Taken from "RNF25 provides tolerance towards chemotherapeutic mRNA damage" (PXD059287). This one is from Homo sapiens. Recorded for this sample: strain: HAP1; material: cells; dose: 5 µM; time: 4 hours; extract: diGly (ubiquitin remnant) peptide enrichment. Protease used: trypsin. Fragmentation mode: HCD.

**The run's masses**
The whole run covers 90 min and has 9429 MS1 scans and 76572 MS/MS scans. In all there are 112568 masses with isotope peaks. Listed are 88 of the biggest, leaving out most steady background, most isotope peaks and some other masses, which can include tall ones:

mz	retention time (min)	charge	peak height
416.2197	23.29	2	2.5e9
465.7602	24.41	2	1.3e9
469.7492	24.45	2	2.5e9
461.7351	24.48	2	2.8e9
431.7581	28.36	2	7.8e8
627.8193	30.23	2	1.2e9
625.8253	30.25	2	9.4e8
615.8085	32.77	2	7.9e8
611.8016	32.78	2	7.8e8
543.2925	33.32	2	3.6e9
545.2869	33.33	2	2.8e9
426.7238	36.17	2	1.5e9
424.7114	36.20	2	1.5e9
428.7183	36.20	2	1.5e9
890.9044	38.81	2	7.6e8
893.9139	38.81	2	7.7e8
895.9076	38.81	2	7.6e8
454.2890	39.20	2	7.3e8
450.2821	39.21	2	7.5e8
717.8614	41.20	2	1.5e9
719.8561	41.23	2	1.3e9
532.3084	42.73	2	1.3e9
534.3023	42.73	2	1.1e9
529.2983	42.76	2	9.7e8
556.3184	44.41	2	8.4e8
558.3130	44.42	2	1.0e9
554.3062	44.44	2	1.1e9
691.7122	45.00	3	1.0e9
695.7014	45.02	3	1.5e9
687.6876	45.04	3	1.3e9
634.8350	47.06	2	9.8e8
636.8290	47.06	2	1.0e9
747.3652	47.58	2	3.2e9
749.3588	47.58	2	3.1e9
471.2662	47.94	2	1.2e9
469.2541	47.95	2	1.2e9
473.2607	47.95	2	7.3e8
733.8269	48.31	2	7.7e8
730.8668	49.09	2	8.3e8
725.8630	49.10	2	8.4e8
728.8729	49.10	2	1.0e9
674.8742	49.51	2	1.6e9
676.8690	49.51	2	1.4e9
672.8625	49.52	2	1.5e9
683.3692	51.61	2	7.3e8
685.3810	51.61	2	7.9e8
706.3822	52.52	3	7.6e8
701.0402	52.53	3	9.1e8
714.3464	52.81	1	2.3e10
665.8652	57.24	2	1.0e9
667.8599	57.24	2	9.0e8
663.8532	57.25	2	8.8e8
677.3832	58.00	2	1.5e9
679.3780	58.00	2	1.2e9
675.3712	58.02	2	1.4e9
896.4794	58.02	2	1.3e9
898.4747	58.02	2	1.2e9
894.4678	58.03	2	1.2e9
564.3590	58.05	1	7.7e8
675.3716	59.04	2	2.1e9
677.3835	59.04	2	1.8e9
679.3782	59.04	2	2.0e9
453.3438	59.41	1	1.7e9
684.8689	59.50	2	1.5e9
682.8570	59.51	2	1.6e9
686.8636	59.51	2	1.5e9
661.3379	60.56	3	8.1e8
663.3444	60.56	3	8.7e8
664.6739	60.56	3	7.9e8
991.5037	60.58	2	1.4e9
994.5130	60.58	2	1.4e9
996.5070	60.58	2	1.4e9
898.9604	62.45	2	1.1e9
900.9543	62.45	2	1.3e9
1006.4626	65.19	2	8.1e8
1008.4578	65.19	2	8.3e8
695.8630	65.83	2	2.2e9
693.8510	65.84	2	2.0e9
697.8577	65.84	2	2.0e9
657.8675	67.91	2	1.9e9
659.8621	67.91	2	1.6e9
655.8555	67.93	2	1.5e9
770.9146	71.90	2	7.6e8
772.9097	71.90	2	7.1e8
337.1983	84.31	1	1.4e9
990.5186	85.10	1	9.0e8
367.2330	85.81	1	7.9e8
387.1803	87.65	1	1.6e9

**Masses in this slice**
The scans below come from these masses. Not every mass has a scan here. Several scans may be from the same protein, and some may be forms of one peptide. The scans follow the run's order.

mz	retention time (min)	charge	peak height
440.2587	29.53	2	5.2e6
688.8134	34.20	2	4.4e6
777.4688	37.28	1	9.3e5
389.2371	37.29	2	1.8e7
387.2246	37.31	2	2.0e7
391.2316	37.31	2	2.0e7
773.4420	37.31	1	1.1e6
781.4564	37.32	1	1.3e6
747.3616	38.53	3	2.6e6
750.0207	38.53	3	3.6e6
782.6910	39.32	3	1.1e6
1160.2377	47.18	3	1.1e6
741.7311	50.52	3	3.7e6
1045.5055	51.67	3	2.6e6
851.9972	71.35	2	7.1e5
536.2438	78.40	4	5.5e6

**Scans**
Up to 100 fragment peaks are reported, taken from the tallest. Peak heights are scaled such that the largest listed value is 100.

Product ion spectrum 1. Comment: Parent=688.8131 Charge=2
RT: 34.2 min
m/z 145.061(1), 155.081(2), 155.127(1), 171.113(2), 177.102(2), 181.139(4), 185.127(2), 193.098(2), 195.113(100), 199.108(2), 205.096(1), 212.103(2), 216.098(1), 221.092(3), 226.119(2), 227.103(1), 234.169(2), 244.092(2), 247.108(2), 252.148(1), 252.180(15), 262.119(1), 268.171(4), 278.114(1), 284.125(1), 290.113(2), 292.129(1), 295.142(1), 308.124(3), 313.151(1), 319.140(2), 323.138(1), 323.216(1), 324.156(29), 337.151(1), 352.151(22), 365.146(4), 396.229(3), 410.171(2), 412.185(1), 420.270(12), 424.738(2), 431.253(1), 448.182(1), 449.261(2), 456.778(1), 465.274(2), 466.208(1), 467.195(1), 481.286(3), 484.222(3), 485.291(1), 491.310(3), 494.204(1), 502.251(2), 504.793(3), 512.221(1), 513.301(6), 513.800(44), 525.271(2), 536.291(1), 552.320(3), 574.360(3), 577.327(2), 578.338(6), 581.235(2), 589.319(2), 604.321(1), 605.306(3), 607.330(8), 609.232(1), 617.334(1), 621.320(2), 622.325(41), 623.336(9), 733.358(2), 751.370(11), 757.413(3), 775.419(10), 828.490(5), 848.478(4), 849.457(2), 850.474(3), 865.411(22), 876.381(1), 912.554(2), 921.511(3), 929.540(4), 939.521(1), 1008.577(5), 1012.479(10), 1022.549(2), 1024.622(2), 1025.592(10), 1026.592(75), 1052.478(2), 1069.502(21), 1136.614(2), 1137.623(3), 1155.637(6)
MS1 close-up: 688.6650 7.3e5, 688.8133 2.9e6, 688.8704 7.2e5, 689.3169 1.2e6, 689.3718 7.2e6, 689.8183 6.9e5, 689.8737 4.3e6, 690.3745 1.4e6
Shortlist:
1. SGYGFNEPEQSR[+6.0201], probability 0.99
Source protein: DBIRD complex subunit ZNF326 (ZNF326, Q5BKZ1)
Ions assigned: 622.33 [y5], 865.41 [y7], 1069.50 [y9], 751.37 [y6], 1012.48 [y8], 181.14 [y1], 365.15 [b4], 268.17 [y2], 396.23 [y3], 308.12 [b3], 733.36 [y6-H2O], 1052.48 [y9-NH3], 319.14 [int GFN], 290.11 [b3-H2O], 525.27 [y4], 609.23 [b6-NH3], 145.06 [b2], 278.11 [int GYG], 337.15 [a4], 494.20 [b5-H2O], 448.18 [int GFNE]

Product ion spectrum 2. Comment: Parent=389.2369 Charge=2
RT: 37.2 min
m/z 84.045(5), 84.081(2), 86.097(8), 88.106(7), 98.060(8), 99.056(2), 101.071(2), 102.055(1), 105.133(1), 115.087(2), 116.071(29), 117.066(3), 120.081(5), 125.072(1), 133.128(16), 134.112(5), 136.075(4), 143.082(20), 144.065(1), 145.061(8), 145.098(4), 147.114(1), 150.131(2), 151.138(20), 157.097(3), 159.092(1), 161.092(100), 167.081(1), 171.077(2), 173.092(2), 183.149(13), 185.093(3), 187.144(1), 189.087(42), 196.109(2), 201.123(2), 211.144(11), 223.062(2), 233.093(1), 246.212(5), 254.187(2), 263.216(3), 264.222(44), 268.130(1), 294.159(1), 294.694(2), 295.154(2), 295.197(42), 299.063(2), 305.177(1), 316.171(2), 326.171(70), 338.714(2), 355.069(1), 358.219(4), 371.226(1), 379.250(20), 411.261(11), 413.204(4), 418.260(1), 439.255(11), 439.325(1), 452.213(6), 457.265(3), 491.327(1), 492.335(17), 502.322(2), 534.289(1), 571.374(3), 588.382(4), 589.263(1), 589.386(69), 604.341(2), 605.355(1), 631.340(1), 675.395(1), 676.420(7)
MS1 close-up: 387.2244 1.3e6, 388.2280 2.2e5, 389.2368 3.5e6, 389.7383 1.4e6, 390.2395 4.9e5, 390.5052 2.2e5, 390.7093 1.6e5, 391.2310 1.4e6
Shortlist:
1. TSPLDLK[+4.0251], probability 0.99
Source protein: E3 ubiquitin-protein ligase UBR4 (UBR4, Q5T4S7)
Ions assigned: 161.09 [a2], 326.17 [int PLD], 589.39 [y5], 264.22 [y2], 295.20 [y5^2], 189.09 [b2], 151.14 [y1], 379.25 [y3], 492.34 [y4], 133.13 [y1-H2O], 183.15 [int PL-CO], 439.26 [int PLDL], 211.14 [int PL], 86.10 [imm(L/I)], 676.42 [y6], 134.11 [y1-NH3], 246.21 [y2-H2O], 413.20 [int SPLD], 571.37 [y5-H2O], 157.10 [int SP-CO], 185.09 [int SP], 171.08 [b2-H2O], 338.71 [y6^2], 167.08 [int SP-H2O], 268.13 [b3-H2O]

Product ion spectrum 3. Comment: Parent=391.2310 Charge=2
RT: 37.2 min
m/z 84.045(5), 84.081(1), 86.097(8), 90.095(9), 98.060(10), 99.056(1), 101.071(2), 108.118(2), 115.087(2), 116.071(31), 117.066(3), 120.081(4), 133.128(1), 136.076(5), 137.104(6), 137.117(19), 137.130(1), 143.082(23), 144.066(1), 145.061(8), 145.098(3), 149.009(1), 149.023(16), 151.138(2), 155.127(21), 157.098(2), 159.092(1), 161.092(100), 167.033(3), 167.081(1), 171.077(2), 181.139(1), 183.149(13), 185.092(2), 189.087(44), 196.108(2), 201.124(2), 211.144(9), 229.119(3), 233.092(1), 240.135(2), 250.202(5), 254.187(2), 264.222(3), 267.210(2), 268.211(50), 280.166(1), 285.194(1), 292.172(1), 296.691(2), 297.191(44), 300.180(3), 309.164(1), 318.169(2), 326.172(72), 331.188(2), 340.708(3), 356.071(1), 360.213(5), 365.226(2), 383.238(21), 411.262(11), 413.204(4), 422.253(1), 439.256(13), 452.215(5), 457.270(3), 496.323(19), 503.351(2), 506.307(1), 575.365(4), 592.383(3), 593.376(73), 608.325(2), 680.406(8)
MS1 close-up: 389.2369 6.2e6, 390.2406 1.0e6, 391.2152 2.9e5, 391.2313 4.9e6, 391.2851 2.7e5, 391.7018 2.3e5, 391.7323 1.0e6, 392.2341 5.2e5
Compared with scan 2, this peptide measures about 3.99 Da heavier. Shared peaks include scan 2's b2. Shifted by that mass: scan 2's y1 to 155.13, y2 to 268.21, y3 to 383.24, y4 to 496.32, y5 to 593.38.
Shortlist:
1. TSPLDLK[+8.0142], probability 0.99
Source protein: E3 ubiquitin-protein ligase UBR4 (UBR4, Q5T4S7)
Ions assigned: 161.09 [a2], 593.38 [y5], 326.17 [int PLD], 268.21 [y2], 189.09 [b2], 297.19 [y5^2], 155.13 [y1], 383.24 [y3], 137.12 [y1-H2O], 496.32 [y4], 183.15 [int PL-CO], 439.26 [int PLDL], 211.14 [int PL], 680.41 [y6], 86.10 [imm(L/I)], 250.20 [y2-H2O], 575.37 [y5-H2O], 413.20 [int SPLD], 340.71 [y6^2], 229.12 [int LD], 157.10 [int SP-CO], 185.09 [int SP], 171.08 [b2-H2O], 365.23 [y3-H2O], 201.12 [int LD-CO], 167.08 [int SP-H2O]

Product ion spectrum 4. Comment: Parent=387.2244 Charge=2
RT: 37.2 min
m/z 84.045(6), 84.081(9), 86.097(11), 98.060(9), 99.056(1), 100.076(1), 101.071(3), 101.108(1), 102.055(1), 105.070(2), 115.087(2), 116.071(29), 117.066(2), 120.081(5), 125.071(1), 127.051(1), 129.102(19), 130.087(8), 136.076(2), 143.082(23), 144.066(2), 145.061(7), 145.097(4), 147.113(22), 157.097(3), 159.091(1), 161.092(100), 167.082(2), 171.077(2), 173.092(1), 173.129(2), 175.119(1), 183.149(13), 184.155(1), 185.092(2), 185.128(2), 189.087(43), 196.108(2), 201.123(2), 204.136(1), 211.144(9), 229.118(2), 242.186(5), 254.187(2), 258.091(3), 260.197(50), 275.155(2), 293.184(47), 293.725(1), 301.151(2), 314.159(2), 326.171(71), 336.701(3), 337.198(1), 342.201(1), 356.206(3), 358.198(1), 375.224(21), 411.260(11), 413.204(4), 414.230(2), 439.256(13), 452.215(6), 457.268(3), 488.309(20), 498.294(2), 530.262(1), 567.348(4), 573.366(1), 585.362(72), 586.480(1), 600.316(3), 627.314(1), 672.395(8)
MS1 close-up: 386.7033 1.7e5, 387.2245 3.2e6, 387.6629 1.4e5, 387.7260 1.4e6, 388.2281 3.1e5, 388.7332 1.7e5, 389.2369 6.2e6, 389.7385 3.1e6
Compared with scan 2, the neutral mass is about 4.02 Da lighter. The peaks in common include scan 2's b2. Moved by the same mass: scan 2's y1 to 147.11, y2 to 260.20, y3 to 375.22, y4 to 488.31, y5 to 585.36.
Shortlist:
1. TSPLDLK, probability 0.99
Source protein: E3 ubiquitin-protein ligase UBR4 (UBR4, Q5T4S7)
Ions assigned: 161.09 [a2], 585.36 [y5], 326.17 [int PLD], 260.20 [y2], 293.18 [y5^2], 189.09 [b2], 147.11 [y1], 375.22 [y3], 488.31 [y4], 129.10 [y1-H2O], 439.26 [int PLDL], 183.15 [int PL-CO], 86.10 [imm(L/I)], 211.14 [int PL], 84.08 [imm(K-NH3)], 672.40 [y6], 130.09 [y1-NH3], 242.19 [y2-H2O], 413.20 [int SPLD], 567.35 [y5-H2O], 336.70 [y6^2], 157.10 [int SP-CO], 171.08 [b2-H2O], 201.12 [int LD-CO], 167.08 [int SP-H2O], 185.09 [int SP], 229.12 [int LD], 358.20 [y3-NH3], 101.11 [imm(K)], 342.20 [int LDL], 184.16 [int PL-CO M+1]

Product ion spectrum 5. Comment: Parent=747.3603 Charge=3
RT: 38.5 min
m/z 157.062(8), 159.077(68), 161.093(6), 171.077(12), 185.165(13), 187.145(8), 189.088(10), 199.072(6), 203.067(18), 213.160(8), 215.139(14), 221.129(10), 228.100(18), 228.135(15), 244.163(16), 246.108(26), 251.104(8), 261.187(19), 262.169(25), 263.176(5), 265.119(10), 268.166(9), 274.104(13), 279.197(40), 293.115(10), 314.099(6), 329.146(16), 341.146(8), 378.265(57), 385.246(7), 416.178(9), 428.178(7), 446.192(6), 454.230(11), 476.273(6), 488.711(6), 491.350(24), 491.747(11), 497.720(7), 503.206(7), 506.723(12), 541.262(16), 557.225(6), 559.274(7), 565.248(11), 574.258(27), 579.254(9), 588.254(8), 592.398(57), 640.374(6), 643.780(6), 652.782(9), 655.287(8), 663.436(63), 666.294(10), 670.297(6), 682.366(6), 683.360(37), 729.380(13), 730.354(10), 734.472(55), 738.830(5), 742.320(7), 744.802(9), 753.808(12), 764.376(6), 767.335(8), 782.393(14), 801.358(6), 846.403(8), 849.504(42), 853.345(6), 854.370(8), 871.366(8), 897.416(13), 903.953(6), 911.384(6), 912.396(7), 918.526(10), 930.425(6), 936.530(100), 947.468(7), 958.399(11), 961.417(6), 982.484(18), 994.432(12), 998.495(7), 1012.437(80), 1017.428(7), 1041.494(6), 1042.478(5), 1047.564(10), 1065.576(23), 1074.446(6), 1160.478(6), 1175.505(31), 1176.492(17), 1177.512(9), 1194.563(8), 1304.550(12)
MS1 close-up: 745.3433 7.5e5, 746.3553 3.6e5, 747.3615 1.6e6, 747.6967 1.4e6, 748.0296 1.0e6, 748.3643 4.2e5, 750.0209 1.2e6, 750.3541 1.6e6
Shortlist:
1. TGSTSSK[+4.0251]EDDYESDAATIVQK[+4.0251], probability 0.99
Source protein: E3 ubiquitin-protein ligase UBR4 (UBR4, Q5T4S7)
Ions assigned: 936.53 [y9], 1012.44 [b10], 159.08 [b2], 663.44 [y6], 592.40 [y5], 378.27 [y3], 734.47 [y7], 849.50 [y8], 279.20 [y2], 1175.51 [b11], 246.11 [b3], 262.17 [y2-NH3], 491.35 [y4], 1065.58 [y10], 261.19 [y2-H2O], 228.10 [b3-H2O], 203.07 [int SD], 329.15 [b4-H2O], 228.14 [int VQ], 215.14 [int TI], 782.39 [b8], 897.42 [b9], 185.17 [int IV-CO], 274.10 [int SDA], 171.08 [int ST-H2O], 994.43 [b10-H2O], 1304.55 [b12], 506.72 [b10^2], 753.81 [b14^2], 189.09 [int ST], 918.53 [y9-H2O], 293.12 [int YE], 1047.56 [y10-H2O], 265.12 [int YE-CO], 652.78 [b12^2], 744.80 [b14-H2O^2], 416.18 [b5-H2O], 579.25 [b11-H2O^2], 213.16 [int IV], 588.25 [b11^2], 187.15 [int TI-CO], 385.25 [int ATIV], 947.47 [y17^2], 503.21 [b6-H2O], 497.72 [b10-H2O^2], 1041.49 [y19^2], 764.38 [b8-H2O], 903.95 [y16^2], 161.09 [int ST-CO]

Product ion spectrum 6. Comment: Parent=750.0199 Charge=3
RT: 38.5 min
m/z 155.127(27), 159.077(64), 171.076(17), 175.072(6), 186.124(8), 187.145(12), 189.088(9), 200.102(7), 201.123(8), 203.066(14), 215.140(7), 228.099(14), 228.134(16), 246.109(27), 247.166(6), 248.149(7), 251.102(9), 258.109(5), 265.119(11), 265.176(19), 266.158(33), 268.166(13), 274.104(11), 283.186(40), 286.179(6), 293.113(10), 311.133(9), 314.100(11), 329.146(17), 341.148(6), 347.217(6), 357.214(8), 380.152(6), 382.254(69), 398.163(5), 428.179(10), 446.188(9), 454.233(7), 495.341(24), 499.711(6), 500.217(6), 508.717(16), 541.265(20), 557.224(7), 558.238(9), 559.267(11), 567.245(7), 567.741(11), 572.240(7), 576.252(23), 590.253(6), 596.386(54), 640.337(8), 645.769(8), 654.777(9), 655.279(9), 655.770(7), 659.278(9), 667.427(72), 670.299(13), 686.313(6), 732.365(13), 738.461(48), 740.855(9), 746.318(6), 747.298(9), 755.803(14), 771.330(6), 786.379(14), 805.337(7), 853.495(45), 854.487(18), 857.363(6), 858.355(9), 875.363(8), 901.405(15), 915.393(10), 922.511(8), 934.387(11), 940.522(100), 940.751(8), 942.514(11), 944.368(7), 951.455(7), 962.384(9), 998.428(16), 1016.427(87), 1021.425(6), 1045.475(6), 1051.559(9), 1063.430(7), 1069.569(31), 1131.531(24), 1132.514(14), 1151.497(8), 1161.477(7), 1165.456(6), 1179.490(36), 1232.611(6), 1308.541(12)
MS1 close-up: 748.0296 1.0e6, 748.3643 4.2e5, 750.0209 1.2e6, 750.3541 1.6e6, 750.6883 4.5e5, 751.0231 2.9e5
Compared with scan 5, the neutral mass is about 7.98 Da heavier. The peaks in common include that scan's b2 and b3. Moved by the same mass, divided by the ion's charge: that scan's y17^2 to 951.46.
Shortlist:
1. TGSTSSK[+8.0142]EDDYESDAATIVQK[+8.0142], probability 0.99
Source protein: E3 ubiquitin-protein ligase UBR4 (UBR4, Q5T4S7)
Ions assigned: 940.52 [y9], 1016.43 [b10], 667.43 [y6], 382.25 [y3], 159.08 [b2], 596.39 [y5], 738.46 [y7], 853.50 [y8], 283.19 [y2], 1179.49 [b11], 266.16 [y2-NH3], 1069.57 [y10], 246.11 [b3], 155.13 [y1], 495.34 [y4], 265.18 [y2-H2O], 329.15 [b4-H2O], 171.08 [int ST-H2O], 508.72 [b10^2], 998.43 [b10-H2O], 228.13 [int VQ], 901.41 [b9], 203.07 [int SD], 228.10 [b3-H2O], 755.80 [b14^2], 786.38 [b8], 268.17 [int ATI-H2O], 187.15 [int TI-CO], 1308.54 [b12], 274.10 [int SDA], 265.12 [int YE-CO], 293.11 [int YE], 655.28 [b12^2 M+1], 747.30 [b14-NH3^2], 654.78 [b12^2], 189.09 [int ST], 1051.56 [y10-H2O], 922.51 [y9-H2O], 357.21 [int AATI], 1151.50 [a11], 645.77 [b12-H2O^2], 1161.48 [b11-H2O], 951.46 [y17^2], 215.14 [int TI], 175.07 [int SS], 590.25 [b11^2], 500.22 [b10-H2O^2 M+1], 286.18 [int ATI], 1232.61 [y11], 499.71 [b10-H2O^2], 258.11 [int DAA]

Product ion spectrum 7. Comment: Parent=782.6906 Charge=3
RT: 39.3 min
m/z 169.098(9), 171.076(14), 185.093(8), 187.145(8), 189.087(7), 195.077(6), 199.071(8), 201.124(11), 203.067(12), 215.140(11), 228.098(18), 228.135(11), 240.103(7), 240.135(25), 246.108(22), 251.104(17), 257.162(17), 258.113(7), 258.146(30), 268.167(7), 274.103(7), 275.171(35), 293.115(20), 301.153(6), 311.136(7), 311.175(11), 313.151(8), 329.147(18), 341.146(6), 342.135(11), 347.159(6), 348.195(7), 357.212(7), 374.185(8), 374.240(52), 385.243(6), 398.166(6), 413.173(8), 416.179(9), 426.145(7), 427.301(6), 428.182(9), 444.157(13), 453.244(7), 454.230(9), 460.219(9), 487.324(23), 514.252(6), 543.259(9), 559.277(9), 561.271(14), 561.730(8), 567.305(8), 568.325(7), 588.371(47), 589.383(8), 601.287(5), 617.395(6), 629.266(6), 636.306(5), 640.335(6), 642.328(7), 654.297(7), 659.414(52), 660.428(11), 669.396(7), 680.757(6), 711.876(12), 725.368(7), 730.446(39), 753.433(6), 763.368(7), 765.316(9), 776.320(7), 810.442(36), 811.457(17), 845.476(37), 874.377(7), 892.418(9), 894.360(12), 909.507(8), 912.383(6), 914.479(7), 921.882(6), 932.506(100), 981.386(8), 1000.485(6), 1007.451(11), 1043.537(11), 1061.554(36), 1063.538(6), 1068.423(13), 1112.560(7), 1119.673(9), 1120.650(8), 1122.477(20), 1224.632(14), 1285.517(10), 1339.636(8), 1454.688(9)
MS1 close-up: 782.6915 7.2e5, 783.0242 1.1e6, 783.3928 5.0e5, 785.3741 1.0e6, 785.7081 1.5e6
Shortlist:
1. TGSTSSK[+114.0429]EDDYESDAATIVQK, probability 0.98
Source protein: E3 ubiquitin-protein ligase UBR4 (UBR4, Q5T4S7)
Ions assigned: 932.51 [y9], 659.41 [y6], 374.24 [y3], 588.37 [y5], 730.45 [y7], 845.48 [y8], 1061.55 [y10], 275.17 [y2], 258.15 [y2-NH3], 487.32 [y4], 246.11 [b3], 293.12 [int YE], 329.15 [b4-H2O], 228.10 [b3-H2O], 257.16 [y2-H2O], 171.08 [int ST-H2O], 1224.63 [y11], 203.07 [int SD], 215.14 [int TI], 228.14 [int VQ], 1043.54 [y10-H2O], 1285.52 [b11], 416.18 [b5-H2O], 1454.69 [y13], 1339.64 [y12], 187.15 [int TI-CO], 561.73 [b10^2], 763.37 [b7], 274.10 [int SDA], 874.38 [b8-H2O], 189.09 [int ST], 357.21 [y3-NH3], 347.16 [b4], 385.24 [int ATIV]

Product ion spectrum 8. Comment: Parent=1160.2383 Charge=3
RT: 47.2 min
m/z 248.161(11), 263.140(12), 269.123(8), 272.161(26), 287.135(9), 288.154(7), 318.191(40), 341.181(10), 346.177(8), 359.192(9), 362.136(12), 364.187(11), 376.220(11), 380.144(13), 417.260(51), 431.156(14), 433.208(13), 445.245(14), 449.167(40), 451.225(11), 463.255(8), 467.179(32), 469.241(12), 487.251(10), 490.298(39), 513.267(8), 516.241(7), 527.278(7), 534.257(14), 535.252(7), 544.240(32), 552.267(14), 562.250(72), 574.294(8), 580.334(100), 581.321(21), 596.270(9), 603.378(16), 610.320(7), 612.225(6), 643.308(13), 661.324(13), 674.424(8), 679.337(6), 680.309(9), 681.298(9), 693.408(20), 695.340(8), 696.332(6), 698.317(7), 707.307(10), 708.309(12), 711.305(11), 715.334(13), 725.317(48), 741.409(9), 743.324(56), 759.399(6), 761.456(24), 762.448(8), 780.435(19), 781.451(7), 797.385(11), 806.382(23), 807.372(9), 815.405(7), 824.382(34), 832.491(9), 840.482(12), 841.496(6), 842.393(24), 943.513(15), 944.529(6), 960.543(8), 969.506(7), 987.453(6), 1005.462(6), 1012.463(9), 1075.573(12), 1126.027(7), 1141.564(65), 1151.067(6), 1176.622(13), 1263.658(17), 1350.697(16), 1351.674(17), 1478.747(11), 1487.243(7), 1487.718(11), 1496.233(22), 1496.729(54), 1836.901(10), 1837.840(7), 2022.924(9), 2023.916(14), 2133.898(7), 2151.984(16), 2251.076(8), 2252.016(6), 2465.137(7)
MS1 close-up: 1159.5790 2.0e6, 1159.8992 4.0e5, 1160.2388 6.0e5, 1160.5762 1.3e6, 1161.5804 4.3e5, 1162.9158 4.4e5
Shortlist:
1. TVASQPISTQTLVEGENDEQSSTDQASAIK[+114.0429]TK isolated at M+1, probability 0.85
2. TVASQPISTQTLVEGEN[+0.9840]DEQSSTDQASAIK[+114.0429]TK, probability 0.10
Deamidation and a 13C precursor both add about 1 Da.
Source protein: E3 ubiquitin-protein ligase UBR4 (UBR4, Q5T4S7)
Ions assigned (first sequence): 1496.73 [y27^2 M+1], 490.30 [y3], 272.16 [b3], 761.46 [y6], 1496.23 [y27^2], 1263.66 [y11], 2151.98 [y19], 603.38 [y4], 1350.70 [y12], 943.51 [y8-NH3], 2023.92 [y18 M+1], 1176.62 [y10], 1075.57 [y9], 469.24 [b5-H2O], 248.16 [y2], 1478.75 [y13], 1487.72 [y27-NH3^2], 487.25 [b5], 341.18 [b4-H2O], 287.14 [int ASQ], 832.49 [y7], 359.19 [b4], 2022.92 [y18], 960.54 [y8], 2251.08 [y20], 269.12 [int ASQ-H2O], 674.42 [y5], 2465.14 [y22], 1126.03 [y20^2], 1487.24 [y27-H2O^2]

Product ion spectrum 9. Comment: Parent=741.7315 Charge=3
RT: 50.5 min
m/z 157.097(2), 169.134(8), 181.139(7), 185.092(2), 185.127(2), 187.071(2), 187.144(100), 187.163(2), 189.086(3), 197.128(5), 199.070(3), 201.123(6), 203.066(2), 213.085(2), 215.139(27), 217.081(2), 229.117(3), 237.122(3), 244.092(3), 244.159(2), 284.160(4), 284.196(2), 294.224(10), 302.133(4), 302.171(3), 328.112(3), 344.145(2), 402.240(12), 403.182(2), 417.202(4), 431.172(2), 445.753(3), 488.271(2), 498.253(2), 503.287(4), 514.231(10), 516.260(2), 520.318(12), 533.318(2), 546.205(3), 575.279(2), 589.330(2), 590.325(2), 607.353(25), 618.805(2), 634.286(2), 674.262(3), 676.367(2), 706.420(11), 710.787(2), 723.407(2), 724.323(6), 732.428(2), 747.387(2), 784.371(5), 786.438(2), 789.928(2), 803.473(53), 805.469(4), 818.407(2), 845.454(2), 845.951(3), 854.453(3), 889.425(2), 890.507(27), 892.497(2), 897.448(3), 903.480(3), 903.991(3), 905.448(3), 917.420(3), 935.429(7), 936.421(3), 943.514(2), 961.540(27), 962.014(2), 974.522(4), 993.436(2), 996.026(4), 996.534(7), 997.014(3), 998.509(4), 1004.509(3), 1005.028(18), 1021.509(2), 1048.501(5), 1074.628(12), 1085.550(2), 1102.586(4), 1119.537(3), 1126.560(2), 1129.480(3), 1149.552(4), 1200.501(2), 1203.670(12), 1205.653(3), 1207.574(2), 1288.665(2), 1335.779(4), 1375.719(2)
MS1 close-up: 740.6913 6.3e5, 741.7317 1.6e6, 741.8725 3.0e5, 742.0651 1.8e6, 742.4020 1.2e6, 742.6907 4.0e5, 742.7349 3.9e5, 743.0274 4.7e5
Shortlist:
1. TLSDVEDQK[+4.0251]ELASPVSPELR[+6.0201], probability 0.99
Source protein: E3 ubiquitin-protein ligase UBR4 (UBR4, Q5T4S7)
Ions assigned: 187.14 [a2], 803.47 [y7], 890.51 [y8], 215.14 [b2], 961.54 [y9], 607.35 [y5], 1005.03 [y18^2], 1203.67 [y11], 520.32 [y4], 1074.63 [y10], 402.24 [y7^2], 706.42 [y6], 294.22 [y2], 181.14 [y1], 996.53 [y18-H2O^2 M+1], 201.12 [int LS], 197.13 [b2-H2O], 1149.55 [b10], 284.16 [b3-H2O], 417.20 [b4], 996.03 [y18-H2O^2], 1335.78 [y12], 302.13 [int SDV], 503.29 [y4-NH3], 903.99 [y16^2], 854.45 [y15^2], 445.75 [y8^2], 229.12 [int VE], 302.17 [b3], 845.95 [y15-NH3^2], 244.09 [int DQ], 185.09 [int SP], 516.26 [b5], 157.10 [int SP-CO], 498.25 [b5-H2O], 732.43 [y13^2], 203.07 [int SD], 845.45 [y15-H2O^2], 590.33 [y5-NH3], 185.13 [int LA], 344.15 [int DVE], 488.27 [a5], 575.28 [b10^2], 786.44 [y7-NH3]

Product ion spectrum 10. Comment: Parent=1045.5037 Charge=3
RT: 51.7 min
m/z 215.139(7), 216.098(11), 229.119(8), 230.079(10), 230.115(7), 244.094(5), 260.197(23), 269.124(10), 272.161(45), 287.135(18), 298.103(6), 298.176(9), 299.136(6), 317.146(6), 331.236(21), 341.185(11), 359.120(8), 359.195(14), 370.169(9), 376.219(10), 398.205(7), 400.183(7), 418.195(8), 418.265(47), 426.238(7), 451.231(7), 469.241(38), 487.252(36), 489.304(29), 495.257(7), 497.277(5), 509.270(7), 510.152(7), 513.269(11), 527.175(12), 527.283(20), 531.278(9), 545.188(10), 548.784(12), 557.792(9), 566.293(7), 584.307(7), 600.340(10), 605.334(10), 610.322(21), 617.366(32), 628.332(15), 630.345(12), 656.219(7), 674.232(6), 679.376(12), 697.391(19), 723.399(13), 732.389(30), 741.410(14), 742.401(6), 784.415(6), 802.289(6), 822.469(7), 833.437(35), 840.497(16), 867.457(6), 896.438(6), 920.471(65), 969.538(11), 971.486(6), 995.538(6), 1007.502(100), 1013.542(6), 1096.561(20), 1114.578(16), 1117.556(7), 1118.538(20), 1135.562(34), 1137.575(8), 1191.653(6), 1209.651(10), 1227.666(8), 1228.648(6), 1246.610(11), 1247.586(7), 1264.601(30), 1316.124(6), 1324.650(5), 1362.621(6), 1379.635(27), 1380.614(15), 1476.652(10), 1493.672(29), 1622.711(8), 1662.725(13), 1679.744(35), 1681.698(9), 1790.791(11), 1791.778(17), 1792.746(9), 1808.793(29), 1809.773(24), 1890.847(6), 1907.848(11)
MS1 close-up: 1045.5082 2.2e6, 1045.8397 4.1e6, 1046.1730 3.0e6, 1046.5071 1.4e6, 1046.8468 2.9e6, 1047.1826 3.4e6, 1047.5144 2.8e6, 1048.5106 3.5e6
Shortlist:
1. TVASQPISTQTLVEGENDEQSSTDQASAIK, probability 0.99
Source protein: E3 ubiquitin-protein ligase UBR4 (UBR4, Q5T4S7)
Ions assigned: 1007.50 [y10], 920.47 [y9], 418.27 [y4], 272.16 [b3], 469.24 [b5-H2O], 487.25 [b5], 833.44 [y8], 1679.74 [y16], 1135.56 [y11], 617.37 [y6], 732.39 [y7], 1264.60 [y12], 1808.79 [y17], 489.30 [y5], 1493.67 [y14], 1379.64 [y13], 260.20 [y2], 331.24 [y3], 527.28 [int PISTQ], 1096.56 [b11-H2O], 1118.54 [y11-NH3], 697.39 [b7], 287.14 [int ASQ], 1791.78 [y17-NH3], 1114.58 [b11], 628.33 [int PISTQT], 359.20 [b4], 1662.73 [y16-NH3], 679.38 [b7-H2O], 1790.79 [y17-H2O], 341.19 [b4-H2O], 216.10 [int SQ], 1907.85 [y18], 1246.61 [y12-H2O], 269.12 [int ASQ-H2O], 1209.65 [b12-H2O], 600.34 [y6-NH3], 230.08 [int ND], 1476.65 [y14-NH3], 298.18 [int PIS], 229.12 [int VE], 359.12 [int END], 418.20 [int STQT], 1227.67 [b12], 1622.71 [y15], 230.12 [int TQ], 426.24 [int SQPI], 584.31 [b6], 215.14 [int TL], 1117.56 [y11-H2O], 566.29 [b6-H2O], 495.26 [y10-H2O^2], 1247.59 [y12-NH3], 1013.54 [b10], 1316.12 [y25-NH3^2], 317.15 [int STQ], 867.46 [b9-H2O], 784.42 [b8], 1362.62 [y13-NH3], 1890.85 [y18-NH3], 299.14 [int STQ-H2O], 244.09 [int EN], 1324.65 [y25^2]

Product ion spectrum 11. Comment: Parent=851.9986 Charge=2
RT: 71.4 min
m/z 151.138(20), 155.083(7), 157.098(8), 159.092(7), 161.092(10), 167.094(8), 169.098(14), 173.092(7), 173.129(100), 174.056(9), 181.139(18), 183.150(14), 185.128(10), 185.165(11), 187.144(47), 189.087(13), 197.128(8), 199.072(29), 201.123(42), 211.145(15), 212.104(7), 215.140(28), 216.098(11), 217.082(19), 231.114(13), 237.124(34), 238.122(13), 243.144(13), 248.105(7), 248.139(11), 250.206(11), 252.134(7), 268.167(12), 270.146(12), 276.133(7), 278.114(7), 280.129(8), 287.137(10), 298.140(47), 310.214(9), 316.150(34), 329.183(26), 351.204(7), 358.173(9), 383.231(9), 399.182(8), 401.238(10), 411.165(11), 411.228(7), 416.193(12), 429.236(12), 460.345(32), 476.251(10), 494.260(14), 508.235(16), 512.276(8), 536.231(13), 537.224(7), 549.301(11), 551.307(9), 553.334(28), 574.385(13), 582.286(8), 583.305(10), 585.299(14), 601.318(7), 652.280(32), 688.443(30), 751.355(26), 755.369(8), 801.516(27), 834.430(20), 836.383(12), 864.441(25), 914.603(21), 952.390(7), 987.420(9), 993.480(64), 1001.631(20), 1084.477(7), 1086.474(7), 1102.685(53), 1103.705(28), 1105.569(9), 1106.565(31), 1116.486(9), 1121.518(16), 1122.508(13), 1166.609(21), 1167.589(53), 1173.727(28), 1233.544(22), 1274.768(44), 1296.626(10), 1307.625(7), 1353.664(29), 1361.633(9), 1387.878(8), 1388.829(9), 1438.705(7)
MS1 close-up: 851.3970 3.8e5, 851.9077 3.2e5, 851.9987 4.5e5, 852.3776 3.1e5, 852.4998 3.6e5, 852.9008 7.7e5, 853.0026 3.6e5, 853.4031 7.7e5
Shortlist:
1. ESVLTATSILNNPIVK[+4.0251], probability 0.99
Source protein: DBIRD complex subunit ZNF326 (ZNF326, Q5BKZ1)
Ions assigned: 1102.69 [y10], 298.14 [b3-H2O], 1274.77 [y12], 316.15 [b3], 460.35 [y4], 688.44 [y6], 199.07 [b2-H2O], 1173.73 [y11], 801.52 [y7], 914.60 [y8], 1001.63 [y9], 151.14 [y1], 217.08 [b2], 574.39 [y5], 189.09 [a2], 429.24 [b4], 250.21 [y2], 583.31 [b6-H2O], 401.24 [a4], 310.21 [int PIV], 512.28 [b5-H2O], 411.23 [b4-H2O], 601.32 [b6]

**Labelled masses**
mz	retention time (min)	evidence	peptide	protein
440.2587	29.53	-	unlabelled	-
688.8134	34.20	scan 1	SGYGFNEPEQSR[+6.0201]	ZNF326
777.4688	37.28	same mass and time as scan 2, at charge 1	TSPLDLK[+4.0251]	UBR4
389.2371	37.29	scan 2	TSPLDLK[+4.0251]	UBR4
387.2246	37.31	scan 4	TSPLDLK	UBR4
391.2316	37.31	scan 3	TSPLDLK[+8.0142]	UBR4
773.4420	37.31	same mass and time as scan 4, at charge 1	TSPLDLK	UBR4
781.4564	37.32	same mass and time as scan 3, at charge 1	TSPLDLK[+8.0142]	UBR4
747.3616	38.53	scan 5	TGSTSSK[+4.0251]EDDYESDAATIVQK[+4.0251]	UBR4
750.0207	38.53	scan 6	TGSTSSK[+8.0142]EDDYESDAATIVQK[+8.0142]	UBR4
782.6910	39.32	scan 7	TGSTSSK[+114.0429]EDDYESDAATIVQK	UBR4
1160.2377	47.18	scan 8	TVASQPISTQTLVEGENDEQSSTDQASAIK[+114.0429]TK isolated at M+1	UBR4
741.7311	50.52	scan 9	TLSDVEDQK[+4.0251]ELASPVSPELR[+6.0201]	UBR4
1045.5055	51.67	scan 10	TVASQPISTQTLVEGENDEQSSTDQASAIK	UBR4
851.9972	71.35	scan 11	ESVLTATSILNNPIVK[+4.0251]	ZNF326
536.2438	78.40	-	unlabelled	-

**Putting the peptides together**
- Scans 1 and 11: 2 peptides of DBIRD complex subunit ZNF326 (ZNF326, Q5BKZ1). These scans cover residues 91-102 and 444-459 of its 582 residues.
- Scans 2, 3, 4, 5, 6, 7, 8, 9 and 10: 5 peptides of E3 ubiquitin-protein ligase UBR4 (UBR4, Q5T4S7). These scans cover residues 166-185, 205-236, 360-380 and 4116-4122 of its 5183 residues.